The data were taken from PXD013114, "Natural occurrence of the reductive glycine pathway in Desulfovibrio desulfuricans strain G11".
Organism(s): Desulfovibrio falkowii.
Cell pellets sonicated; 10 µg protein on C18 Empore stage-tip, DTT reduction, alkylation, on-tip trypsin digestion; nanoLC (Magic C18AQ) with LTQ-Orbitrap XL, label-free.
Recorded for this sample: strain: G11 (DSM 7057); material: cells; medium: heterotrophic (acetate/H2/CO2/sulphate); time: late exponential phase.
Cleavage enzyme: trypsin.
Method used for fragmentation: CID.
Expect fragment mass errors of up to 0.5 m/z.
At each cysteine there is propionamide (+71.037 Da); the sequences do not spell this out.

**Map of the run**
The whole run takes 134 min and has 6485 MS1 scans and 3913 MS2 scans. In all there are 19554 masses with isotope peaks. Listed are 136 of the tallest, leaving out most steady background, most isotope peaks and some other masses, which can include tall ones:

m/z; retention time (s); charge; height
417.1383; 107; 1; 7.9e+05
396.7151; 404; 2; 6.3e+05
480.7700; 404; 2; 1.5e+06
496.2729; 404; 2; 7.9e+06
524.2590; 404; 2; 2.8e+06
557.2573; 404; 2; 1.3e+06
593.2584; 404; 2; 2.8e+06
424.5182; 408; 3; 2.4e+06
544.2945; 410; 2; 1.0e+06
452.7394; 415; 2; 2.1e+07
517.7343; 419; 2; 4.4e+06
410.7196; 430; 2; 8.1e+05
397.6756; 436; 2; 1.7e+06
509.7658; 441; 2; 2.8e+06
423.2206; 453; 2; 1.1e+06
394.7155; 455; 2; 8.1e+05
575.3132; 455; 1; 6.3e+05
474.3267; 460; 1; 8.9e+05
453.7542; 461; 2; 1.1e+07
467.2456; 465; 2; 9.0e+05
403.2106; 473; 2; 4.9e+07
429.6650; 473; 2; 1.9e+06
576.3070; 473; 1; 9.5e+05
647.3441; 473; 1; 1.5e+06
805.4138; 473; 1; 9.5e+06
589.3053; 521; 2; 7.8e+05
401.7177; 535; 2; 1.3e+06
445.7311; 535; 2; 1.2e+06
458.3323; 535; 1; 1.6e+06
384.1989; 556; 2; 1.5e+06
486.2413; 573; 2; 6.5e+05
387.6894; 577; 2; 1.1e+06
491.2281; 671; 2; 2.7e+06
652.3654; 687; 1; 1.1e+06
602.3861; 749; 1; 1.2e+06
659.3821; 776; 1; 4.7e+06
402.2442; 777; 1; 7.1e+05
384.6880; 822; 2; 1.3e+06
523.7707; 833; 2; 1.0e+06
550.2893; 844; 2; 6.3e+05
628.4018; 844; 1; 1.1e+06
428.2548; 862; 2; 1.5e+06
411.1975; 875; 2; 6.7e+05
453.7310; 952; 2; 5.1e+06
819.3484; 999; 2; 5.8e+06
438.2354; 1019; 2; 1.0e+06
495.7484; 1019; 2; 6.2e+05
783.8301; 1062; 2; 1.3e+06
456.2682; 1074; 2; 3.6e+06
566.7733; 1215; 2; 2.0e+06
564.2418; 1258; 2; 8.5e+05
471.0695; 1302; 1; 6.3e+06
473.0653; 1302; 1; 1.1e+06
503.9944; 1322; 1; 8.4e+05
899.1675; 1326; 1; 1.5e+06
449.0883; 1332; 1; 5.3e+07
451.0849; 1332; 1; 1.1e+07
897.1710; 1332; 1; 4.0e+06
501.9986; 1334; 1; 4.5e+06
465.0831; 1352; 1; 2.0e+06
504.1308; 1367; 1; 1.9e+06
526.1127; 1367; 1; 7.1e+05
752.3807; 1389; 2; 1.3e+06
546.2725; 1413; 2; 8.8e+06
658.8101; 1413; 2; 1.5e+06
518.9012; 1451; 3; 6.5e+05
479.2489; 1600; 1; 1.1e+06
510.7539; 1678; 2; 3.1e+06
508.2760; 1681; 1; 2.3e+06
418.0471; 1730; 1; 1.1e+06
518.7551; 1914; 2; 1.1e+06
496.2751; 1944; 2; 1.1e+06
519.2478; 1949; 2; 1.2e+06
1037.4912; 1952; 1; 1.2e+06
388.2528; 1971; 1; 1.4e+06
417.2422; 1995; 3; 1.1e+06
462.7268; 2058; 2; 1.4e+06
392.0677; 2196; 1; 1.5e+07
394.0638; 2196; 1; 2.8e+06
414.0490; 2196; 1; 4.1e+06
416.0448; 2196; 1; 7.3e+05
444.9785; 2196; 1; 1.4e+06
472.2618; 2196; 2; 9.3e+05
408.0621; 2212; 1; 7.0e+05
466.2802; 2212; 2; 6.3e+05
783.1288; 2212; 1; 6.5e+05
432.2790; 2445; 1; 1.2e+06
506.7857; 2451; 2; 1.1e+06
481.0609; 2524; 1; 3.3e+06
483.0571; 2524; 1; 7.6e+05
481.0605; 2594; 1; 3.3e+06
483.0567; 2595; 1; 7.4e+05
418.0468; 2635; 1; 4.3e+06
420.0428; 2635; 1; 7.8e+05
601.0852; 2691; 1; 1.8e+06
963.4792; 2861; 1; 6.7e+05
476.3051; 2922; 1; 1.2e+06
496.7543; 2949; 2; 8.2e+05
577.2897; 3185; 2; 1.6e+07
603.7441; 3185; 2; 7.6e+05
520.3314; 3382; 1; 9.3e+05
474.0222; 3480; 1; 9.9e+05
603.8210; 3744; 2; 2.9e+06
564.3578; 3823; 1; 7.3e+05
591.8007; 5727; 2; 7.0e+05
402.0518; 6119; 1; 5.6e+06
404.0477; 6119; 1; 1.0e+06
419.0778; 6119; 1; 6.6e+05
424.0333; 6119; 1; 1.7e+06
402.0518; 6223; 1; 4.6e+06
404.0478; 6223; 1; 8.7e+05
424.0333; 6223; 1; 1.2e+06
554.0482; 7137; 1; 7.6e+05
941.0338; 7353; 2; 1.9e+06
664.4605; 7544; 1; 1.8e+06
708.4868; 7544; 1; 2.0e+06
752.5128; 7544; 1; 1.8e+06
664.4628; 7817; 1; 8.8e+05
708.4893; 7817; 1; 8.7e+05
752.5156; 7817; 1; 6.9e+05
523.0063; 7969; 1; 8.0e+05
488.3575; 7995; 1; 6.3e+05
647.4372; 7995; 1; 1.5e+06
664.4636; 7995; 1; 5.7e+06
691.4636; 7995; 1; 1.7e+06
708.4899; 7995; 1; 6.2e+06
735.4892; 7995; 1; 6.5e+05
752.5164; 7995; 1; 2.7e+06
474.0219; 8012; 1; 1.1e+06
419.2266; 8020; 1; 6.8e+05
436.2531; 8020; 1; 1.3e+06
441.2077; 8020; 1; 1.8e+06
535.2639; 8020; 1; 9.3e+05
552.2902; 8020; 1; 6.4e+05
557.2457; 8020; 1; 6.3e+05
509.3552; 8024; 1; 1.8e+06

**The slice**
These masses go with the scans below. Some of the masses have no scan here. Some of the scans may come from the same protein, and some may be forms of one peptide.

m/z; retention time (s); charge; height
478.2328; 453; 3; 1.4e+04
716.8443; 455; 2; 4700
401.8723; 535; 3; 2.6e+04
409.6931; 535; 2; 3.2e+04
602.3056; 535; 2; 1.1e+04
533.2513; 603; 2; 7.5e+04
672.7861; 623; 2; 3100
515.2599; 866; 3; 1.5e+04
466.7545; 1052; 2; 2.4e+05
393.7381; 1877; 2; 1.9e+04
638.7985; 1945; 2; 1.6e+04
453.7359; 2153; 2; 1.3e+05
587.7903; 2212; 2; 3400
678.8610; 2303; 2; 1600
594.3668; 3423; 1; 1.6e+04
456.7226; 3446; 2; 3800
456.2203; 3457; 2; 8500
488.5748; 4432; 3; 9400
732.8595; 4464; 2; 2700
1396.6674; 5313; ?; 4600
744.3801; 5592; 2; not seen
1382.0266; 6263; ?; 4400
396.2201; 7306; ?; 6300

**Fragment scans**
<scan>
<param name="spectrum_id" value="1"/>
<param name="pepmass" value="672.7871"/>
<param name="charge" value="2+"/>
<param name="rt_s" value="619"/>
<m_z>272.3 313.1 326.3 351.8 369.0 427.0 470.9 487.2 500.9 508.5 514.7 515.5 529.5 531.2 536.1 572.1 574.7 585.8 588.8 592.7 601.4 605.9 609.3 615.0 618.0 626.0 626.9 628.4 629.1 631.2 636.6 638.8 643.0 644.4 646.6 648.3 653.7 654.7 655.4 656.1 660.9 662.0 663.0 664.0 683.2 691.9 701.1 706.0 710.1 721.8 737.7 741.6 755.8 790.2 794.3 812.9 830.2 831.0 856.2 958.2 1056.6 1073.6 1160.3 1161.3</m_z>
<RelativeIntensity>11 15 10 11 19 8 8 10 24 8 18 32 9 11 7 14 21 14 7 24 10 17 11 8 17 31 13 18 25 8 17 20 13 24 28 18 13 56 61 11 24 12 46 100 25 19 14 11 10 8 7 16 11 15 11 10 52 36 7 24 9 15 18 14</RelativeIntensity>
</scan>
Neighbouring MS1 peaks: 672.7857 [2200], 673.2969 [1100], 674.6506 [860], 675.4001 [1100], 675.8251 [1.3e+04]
Interpreted peaks: 644.4 -> y5, 958.2 -> y8, 1160.3 -> y10, 572.1 -> b6, 701.1 -> b7, 369.0 -> b4-H2O, 683.2 -> b7-H2O, 487.2 -> a5, 515.5 -> y4 or b5, 830.2 -> y7 or b8, 664.0 -> p-H2O 2+, 1161.3 -> y10 13C
First choice: SPSDQGEEPCPK
Match probability: 90%

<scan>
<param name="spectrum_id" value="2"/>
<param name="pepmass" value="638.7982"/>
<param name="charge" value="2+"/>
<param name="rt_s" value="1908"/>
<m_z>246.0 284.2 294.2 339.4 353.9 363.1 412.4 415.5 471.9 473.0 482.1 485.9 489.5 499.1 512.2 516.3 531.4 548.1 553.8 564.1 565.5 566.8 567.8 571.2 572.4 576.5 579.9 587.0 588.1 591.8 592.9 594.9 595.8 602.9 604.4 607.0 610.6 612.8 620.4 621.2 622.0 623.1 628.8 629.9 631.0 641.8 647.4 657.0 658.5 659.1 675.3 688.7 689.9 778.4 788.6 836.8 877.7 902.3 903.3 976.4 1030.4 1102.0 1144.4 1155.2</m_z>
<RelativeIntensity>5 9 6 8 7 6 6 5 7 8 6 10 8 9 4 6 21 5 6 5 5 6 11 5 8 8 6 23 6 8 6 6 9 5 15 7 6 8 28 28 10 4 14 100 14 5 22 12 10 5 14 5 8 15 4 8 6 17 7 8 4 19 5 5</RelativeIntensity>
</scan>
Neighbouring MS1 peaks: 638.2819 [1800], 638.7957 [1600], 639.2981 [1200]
Interpreted peaks: 647.4 -> y6, 778.4 -> y7, 976.4 -> y9, 499.1 -> b5, 284.2 -> b3-NH3, 482.1 -> b5-NH3, 629.9 -> p-H2O 2+
First choice: QGDVVMSGVNDR
Match probability: 90%

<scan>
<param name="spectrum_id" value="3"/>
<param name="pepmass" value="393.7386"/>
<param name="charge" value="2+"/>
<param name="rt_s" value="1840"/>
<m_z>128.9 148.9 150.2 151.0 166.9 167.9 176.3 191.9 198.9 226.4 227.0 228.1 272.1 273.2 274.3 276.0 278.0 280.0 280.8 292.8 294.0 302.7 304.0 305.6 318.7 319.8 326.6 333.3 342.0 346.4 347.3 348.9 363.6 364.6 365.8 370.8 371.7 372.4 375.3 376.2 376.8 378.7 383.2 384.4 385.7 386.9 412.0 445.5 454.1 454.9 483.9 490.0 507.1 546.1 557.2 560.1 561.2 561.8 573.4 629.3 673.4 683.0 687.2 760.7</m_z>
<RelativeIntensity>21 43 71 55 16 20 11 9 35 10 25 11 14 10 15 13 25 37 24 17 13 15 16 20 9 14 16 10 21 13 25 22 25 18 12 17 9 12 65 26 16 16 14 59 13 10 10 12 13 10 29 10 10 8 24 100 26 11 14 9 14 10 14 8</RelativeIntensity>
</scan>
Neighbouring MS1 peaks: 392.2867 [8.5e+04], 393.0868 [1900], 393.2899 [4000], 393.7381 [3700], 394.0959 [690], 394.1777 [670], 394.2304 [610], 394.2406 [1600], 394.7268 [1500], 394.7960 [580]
Interpreted peaks: no ion series assigned
First choice: no peptide assigned

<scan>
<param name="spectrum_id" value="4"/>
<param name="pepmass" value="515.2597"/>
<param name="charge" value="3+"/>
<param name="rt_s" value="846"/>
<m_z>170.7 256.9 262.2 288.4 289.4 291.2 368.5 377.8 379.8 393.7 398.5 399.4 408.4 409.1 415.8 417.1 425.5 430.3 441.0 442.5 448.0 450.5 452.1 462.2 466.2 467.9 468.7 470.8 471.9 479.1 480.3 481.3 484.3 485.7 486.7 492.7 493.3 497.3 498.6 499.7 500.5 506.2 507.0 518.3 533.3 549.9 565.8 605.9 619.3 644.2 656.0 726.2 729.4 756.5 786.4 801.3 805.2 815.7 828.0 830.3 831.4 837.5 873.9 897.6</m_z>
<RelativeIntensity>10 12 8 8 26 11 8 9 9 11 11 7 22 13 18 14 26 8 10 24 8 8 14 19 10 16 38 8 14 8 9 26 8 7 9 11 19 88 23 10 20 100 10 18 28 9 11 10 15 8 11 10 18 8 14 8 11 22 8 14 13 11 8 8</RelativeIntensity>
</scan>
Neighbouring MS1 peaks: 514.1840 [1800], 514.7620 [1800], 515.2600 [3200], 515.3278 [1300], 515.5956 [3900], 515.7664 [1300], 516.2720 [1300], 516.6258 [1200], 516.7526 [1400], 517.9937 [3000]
Interpreted peaks: 462.2 -> y4, 533.3 -> y5, 379.8 -> y8 2+, 408.4 -> y9 2+, 729.4 -> b6, 786.4 -> b7, 393.7 -> b7 2+, 442.5 -> b8 2+, 470.8 -> b9 2+, 506.2 -> b10 2+, 497.3 -> b10-H2O 2+
First choice: KIEETQGPGAADTAR
Match probability: 99%

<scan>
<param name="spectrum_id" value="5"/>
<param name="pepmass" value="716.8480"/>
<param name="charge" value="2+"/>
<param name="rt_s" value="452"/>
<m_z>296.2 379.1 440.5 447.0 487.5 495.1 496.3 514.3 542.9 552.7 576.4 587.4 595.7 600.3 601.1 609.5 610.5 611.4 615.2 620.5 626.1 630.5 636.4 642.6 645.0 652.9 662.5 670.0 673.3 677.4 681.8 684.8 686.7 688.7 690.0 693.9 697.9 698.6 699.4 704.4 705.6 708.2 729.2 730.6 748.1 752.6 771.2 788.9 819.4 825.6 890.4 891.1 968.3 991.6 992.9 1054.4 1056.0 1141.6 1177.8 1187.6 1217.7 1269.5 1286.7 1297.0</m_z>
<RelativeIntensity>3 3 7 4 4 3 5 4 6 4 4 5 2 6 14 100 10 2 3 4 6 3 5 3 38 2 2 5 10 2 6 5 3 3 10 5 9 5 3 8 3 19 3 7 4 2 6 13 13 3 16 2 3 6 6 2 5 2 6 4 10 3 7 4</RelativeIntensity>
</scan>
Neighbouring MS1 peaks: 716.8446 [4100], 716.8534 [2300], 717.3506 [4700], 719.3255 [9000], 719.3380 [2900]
Interpreted peaks: 576.4 -> y5, 704.4 -> y6, 819.4 -> y7, 890.4 -> y8, 991.6 -> y9, 496.3 -> y9 2+, 1217.7 -> y11, 609.5 -> y11 2+, 645.0 -> y12 2+, 673.3 -> y13 2+, 729.2 -> b8, 1187.6 -> b12, 1286.7 -> b13, 1269.5 -> b13-NH3, 708.2 -> p-H2O 2+
First choice: SGAPETADKENSVK
Match probability: 99%

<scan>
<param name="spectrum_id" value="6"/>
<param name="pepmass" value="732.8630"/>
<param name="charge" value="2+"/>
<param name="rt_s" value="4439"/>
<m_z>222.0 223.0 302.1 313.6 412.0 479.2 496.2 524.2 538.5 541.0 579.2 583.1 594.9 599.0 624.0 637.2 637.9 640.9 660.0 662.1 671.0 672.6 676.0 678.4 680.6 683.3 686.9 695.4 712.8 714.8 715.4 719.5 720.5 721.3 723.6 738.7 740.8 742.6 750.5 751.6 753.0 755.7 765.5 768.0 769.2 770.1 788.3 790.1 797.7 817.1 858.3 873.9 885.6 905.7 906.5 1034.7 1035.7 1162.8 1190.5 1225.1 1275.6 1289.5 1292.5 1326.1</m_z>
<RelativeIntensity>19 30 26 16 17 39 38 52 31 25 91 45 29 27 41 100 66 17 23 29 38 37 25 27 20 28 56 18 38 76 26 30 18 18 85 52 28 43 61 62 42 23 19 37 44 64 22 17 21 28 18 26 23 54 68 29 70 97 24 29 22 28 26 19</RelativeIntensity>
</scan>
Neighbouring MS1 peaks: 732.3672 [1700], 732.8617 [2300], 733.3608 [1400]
Interpreted peaks: 742.6 -> y6, 905.7 -> y7, 1034.7 -> y8, 1162.8 -> y9, 302.1 -> b3, 885.6 -> b7, 1190.5 -> b10, 1289.5 -> b11, 723.6 -> p-H2O 2+
First choice: TAEKEYYGFTVR as its M+1 isotope
Match probability: 99%

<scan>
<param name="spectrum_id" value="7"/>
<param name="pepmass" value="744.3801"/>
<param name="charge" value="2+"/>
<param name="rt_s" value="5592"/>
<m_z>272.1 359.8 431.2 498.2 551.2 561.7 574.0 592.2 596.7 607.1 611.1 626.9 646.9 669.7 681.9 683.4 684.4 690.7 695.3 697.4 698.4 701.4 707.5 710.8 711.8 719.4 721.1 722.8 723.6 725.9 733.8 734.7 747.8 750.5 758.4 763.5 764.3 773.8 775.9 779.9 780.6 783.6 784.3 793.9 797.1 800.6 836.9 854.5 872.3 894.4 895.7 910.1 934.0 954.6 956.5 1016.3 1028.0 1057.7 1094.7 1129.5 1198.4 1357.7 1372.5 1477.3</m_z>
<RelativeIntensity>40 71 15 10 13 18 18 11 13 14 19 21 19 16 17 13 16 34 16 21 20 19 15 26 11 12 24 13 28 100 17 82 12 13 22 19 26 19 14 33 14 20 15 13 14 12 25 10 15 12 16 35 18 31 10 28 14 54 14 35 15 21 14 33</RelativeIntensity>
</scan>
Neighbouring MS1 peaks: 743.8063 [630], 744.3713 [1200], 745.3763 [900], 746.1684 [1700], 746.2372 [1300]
Interpreted peaks: 272.1 -> y2, 701.4 -> y6, 956.5 -> y9, 1057.7 -> y10, 431.2 -> b4, 1016.3 -> b10, 1129.5 -> b11, 1198.4 -> b12-H2O
First choice: APDFTLAANDLSPR
Match probability: 90%

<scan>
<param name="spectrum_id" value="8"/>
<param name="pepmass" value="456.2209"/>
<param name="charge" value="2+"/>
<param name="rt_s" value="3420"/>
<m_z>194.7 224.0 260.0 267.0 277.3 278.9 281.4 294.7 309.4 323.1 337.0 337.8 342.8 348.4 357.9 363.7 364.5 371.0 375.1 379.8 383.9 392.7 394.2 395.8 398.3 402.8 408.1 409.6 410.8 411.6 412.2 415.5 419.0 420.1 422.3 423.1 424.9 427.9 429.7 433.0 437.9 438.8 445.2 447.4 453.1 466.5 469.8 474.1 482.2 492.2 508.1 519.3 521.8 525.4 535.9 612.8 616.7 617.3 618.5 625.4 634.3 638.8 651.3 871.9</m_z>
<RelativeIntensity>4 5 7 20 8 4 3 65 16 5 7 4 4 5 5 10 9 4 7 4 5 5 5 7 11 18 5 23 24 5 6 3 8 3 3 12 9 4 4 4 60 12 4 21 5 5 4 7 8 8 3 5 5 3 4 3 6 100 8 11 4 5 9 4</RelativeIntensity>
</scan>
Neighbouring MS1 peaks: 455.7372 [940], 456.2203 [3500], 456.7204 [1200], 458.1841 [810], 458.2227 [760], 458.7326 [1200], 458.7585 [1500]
Interpreted peaks: no ion series assigned
First choice: no confident match

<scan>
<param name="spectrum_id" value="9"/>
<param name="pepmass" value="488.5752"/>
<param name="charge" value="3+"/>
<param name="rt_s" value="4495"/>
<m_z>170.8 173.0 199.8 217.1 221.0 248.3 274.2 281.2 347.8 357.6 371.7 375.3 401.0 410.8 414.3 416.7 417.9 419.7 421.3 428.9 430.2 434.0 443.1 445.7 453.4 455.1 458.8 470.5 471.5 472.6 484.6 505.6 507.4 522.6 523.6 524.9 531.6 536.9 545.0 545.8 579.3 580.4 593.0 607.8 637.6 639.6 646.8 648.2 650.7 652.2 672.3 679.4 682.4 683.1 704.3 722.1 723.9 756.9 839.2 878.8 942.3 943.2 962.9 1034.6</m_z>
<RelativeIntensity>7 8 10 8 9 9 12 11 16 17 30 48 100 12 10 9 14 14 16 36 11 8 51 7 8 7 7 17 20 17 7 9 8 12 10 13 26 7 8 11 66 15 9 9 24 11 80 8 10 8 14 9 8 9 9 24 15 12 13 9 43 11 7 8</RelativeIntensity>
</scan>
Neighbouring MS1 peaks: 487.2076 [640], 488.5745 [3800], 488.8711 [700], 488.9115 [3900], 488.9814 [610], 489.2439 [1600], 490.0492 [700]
Interpreted peaks: 274.2 -> y2, 375.3 -> y3, 579.3 -> y5, 371.7 -> y6 2+, 453.4 -> y7 2+, 1034.6 -> y8, 646.8 -> y10 2+, 455.1 -> y11 3+, 173.0 -> b2, 430.2 -> b4, 443.1 -> b7 2+, 942.3 -> b8, 704.3 -> b6-H2O, 580.4 -> y5 13C, 943.2 -> b8 13C
First choice: TAEKEYYGFTVR
Match probability: 99%

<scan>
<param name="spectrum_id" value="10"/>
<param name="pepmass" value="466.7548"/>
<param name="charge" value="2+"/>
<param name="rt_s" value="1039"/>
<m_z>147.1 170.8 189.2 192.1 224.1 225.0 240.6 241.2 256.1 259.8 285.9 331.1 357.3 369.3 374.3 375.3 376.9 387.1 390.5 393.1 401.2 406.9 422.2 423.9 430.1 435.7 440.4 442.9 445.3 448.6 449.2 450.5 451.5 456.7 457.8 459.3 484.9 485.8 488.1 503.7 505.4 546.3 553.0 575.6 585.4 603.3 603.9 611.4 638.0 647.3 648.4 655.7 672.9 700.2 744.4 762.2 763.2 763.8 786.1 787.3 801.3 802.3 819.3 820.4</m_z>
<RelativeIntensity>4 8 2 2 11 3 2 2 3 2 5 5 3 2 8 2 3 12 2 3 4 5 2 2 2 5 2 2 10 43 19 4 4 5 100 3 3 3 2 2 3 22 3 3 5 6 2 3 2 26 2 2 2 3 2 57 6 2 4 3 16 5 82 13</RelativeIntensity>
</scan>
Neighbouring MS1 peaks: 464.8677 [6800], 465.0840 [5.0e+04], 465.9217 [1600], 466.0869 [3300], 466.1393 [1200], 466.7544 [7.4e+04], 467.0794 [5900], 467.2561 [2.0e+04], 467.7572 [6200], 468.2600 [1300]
Interpreted peaks: 147.1 -> y1, 374.3 -> y3, 445.3 -> y4, 546.3 -> y5, 647.3 -> y6, 762.2 -> y7, 819.3 -> y8, 170.8 -> b2, 387.1 -> b4, 488.1 -> b5, 801.3 -> y8-H2O, 457.8 -> p-H2O 2+, 375.3 -> y3 13C, 648.4 -> y6 13C, 763.2 -> y7 13C, 820.4 -> y8 13C
First choice: IGDTTANLK
Match probability: 99%

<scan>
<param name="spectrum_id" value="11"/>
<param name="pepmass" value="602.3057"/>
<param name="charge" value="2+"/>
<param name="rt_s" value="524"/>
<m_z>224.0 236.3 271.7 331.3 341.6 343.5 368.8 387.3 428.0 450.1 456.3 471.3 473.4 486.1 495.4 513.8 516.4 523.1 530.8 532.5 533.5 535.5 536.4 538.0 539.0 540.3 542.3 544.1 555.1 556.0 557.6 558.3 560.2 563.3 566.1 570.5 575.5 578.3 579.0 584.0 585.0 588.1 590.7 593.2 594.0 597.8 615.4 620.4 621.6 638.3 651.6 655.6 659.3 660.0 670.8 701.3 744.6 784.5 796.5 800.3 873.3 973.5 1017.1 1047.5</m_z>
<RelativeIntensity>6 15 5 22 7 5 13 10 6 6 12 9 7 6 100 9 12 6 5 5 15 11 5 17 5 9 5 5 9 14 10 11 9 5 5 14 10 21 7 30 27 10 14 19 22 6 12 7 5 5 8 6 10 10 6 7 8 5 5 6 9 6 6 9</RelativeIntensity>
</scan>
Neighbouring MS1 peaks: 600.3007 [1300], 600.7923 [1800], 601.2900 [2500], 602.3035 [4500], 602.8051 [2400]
Interpreted peaks: 331.3 -> y2, 533.5 -> y4, 495.4 -> y9 2+, 387.3 -> b4, 557.6 -> b6, 516.4 -> y4-NH3
First choice: VDTAVANSDRR
Match probability: 98%

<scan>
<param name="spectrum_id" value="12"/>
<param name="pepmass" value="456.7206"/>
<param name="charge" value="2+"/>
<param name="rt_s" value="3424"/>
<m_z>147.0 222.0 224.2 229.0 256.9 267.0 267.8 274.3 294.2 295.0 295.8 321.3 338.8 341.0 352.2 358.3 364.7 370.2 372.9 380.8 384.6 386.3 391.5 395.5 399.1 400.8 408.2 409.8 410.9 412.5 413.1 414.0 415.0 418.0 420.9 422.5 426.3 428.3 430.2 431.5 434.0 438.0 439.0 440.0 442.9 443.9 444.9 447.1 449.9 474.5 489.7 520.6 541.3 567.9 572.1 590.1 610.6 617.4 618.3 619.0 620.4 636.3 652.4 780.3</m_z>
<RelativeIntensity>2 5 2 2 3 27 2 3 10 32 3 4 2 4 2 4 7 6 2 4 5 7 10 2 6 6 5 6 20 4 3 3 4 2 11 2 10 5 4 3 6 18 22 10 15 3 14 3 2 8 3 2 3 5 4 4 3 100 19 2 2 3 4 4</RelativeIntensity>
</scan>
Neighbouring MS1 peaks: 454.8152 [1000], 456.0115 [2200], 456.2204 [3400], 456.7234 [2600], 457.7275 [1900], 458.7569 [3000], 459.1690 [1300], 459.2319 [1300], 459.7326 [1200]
Interpreted peaks: 391.5 -> y3, 617.4 -> y5, 295.0 -> b2, 652.4 -> b5, 267.0 -> a2, 618.3 -> y5 13C
First choice: MYPEMIK as its M+1 isotope
Match probability: 98%

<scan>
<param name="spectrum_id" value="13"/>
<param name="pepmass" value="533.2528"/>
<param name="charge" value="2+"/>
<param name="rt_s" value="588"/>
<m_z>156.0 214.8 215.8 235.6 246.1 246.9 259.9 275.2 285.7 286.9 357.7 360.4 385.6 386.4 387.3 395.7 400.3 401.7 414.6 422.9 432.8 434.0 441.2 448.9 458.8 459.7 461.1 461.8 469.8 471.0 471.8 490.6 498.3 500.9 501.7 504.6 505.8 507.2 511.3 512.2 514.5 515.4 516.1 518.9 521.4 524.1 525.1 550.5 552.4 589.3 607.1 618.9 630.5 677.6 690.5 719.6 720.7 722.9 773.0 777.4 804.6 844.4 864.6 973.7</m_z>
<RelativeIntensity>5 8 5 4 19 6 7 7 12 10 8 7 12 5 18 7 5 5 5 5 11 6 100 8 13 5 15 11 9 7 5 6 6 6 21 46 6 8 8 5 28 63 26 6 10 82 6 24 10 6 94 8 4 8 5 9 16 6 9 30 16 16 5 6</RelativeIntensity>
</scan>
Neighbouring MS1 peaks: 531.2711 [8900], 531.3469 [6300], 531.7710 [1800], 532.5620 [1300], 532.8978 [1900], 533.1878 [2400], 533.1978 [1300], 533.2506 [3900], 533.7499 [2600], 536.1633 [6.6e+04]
Interpreted peaks: 275.2 -> y3, 550.5 -> y5, 607.1 -> y6, 777.4 -> y8, 864.6 -> y9, 432.8 -> y9 2+, 461.1 -> y10 2+, 504.6 -> y11 2+, 516.1 -> b7, 589.3 -> y6-H2O, 441.2 -> b6-H2O, 498.3 -> b7-H2O, 844.4 -> b10-H2O, 524.1 -> p-H2O 2+
First choice: GSGSGLGCTAGK
Match probability: 99%

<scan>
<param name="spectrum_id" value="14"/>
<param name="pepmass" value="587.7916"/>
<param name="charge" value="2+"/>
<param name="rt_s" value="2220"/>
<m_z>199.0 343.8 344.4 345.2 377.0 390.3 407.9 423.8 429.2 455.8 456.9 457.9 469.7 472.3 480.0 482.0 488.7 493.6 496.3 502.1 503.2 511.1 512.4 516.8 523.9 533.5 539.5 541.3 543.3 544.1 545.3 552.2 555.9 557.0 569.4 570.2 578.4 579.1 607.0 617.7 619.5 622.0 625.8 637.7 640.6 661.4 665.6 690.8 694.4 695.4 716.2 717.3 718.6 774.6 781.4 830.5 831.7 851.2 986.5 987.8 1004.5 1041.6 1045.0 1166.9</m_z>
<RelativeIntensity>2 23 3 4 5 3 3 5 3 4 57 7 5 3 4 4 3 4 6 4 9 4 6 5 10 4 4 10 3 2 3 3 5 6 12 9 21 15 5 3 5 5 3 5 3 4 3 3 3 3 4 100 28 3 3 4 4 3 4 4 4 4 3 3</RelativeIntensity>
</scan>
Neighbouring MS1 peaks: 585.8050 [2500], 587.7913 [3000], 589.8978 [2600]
Interpreted peaks: 717.3 -> y8, 343.8 -> b3, 456.9 -> b4, 578.4 -> p-H2O 2+, 457.9 -> b4 13C
First choice: DDLLPGTSGGNK as its M+1 isotope
Match probability: 40%

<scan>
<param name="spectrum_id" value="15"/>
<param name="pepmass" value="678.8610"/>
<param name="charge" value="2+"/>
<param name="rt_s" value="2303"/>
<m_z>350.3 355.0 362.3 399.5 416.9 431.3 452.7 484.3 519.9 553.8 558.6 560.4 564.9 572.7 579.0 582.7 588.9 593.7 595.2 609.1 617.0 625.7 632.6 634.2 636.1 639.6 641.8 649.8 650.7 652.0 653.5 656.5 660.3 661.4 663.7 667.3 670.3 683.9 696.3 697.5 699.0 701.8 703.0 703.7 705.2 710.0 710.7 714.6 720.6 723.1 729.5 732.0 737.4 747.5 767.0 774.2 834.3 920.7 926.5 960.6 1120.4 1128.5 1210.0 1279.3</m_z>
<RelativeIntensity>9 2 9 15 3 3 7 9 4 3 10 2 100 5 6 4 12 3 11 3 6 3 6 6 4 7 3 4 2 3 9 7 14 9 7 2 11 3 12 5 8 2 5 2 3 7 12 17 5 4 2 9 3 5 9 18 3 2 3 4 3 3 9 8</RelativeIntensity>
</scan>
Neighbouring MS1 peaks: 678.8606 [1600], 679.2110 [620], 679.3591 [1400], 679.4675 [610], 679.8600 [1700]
Interpreted peaks: 431.3 -> y5, 774.2 -> y9, 960.6 -> y11, 1128.5 -> y13, 564.9 -> y13 2+, 484.3 -> b5, 926.5 -> b10
First choice: DIPASVAQGSAAAAK
Match probability: 30%

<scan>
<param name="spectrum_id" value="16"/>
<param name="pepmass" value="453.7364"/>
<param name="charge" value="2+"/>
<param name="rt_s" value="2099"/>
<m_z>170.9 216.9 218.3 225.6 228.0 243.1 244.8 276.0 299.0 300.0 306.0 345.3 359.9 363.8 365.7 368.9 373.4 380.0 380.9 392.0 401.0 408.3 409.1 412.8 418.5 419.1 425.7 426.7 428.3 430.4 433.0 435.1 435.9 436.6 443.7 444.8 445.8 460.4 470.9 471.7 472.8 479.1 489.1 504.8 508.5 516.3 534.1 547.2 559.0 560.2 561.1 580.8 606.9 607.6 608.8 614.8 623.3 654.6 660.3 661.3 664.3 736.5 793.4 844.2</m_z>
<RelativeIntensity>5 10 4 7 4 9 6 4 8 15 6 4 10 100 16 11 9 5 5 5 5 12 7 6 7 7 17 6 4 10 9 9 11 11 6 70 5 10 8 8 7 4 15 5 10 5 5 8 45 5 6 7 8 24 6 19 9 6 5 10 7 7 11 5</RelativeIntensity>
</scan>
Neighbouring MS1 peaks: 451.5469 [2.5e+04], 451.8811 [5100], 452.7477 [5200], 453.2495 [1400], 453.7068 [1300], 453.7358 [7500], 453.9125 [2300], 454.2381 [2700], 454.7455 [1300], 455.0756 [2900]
Interpreted peaks: 373.4 -> y3, 460.4 -> y4, 607.6 -> y5, 736.5 -> y6, 368.9 -> y6 2+, 793.4 -> y7, 516.3 -> b5-H2O, 444.8 -> p-H2O 2+, 608.8 -> y5 13C
First choice: LGEFSPTR
Match probability: 98%

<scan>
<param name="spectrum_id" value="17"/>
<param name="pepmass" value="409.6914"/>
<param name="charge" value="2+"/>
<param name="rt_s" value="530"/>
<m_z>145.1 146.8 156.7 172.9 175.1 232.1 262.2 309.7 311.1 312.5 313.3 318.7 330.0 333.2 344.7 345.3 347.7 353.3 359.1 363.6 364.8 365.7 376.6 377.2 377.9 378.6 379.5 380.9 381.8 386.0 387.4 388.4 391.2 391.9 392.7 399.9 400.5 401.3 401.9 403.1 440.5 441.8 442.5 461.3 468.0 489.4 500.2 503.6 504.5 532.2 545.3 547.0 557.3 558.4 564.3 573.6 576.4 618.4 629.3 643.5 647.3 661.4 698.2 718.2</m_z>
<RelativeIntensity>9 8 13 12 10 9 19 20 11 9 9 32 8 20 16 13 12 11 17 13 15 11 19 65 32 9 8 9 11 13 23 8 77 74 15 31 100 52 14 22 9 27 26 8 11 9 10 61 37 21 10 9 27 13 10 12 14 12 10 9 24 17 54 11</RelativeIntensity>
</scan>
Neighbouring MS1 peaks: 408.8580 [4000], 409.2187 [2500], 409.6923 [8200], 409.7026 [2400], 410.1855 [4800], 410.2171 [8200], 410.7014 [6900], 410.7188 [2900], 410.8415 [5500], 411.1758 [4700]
Interpreted peaks: 175.1 -> y1, 345.3 -> y3, 442.5 -> y4, 557.3 -> y5, 262.2 -> b2, 377.2 -> b3, 359.1 -> b3-H2O, 400.5 -> p-H2O 2+
First choice: CSDPVAR
Match probability: 90%

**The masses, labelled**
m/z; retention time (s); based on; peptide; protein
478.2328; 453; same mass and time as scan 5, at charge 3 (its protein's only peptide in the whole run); SGAPETADKENSVK; Uncharacterized protein (A0ABQ0EC65) (rests on one peptide)
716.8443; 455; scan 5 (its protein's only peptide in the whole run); SGAPETADKENSVK; Uncharacterized protein (A0ABQ0EC65) (rests on one peptide)
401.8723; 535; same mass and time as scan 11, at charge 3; VDTAVANSDRR; rpsS
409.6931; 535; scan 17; CSDPVAR; Iron-sulfur cluster carrier protein (A0ABQ0E7L9)
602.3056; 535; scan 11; VDTAVANSDRR; rpsS
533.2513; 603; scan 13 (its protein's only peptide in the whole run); GSGSGLGCTAGK; rplO (rests on one peptide)
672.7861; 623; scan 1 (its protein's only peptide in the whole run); SPSDQGEEPCPK; FmdB family transcriptional regulator (A0ABQ0EBF5) (rests on one peptide)
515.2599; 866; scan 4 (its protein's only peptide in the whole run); KIEETQGPGAADTAR; 4Fe-4S dicluster domain-containing protein (A0ABQ0E4K4) (rests on one peptide)
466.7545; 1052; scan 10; IGDTTANLK; Rubrerythrin family protein (A0ABQ0E8M4)
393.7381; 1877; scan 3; not assigned; -
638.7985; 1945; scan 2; QGDVVMSGVNDR; rplB
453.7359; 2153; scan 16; LGEFSPTR; rpsS
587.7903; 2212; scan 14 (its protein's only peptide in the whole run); DDLLPGTSGGNK as its M+1 isotope (only a guess); D-cysteine desulfhydrase (A0ABQ0EBF2), if the peptide is right (rests on one peptide)
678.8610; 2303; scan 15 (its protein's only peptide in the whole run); DIPASVAQGSAAAAK (only a guess); CoB--CoM heterodisulfide reductase iron-sulfur subunit A family protein (A0ABQ0E4G6), if the peptide is right (rests on one peptide)
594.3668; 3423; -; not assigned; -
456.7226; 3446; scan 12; MYPEMIK as its M+1 isotope; Rubrerythrin family protein (A0ABQ0E8M4)
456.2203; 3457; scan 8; not assigned; -
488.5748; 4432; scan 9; TAEKEYYGFTVR; Basic amino acid ABC transporter substrate-binding protein (A0ABQ0E9M1)
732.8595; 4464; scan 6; TAEKEYYGFTVR as its M+1 isotope; Basic amino acid ABC transporter substrate-binding protein (A0ABQ0E9M1)
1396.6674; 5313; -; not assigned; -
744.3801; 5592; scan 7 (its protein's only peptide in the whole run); APDFTLAANDLSPR; tpx (rests on one peptide)
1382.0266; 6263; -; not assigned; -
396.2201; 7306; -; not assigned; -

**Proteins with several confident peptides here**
- Scans 10 and 12: 2 peptides of Rubrerythrin family protein (Defa_16370, A0ABQ0E8M4). These scans cover residues 62-70 and 83-89 of its 167 residues.
- Scans 11 and 16: 2 peptides of Small ribosomal subunit protein uS19 (rpsS, A0ABQ0E9P2). These scans cover residues 19-29 and 71-78 of its 94 residues.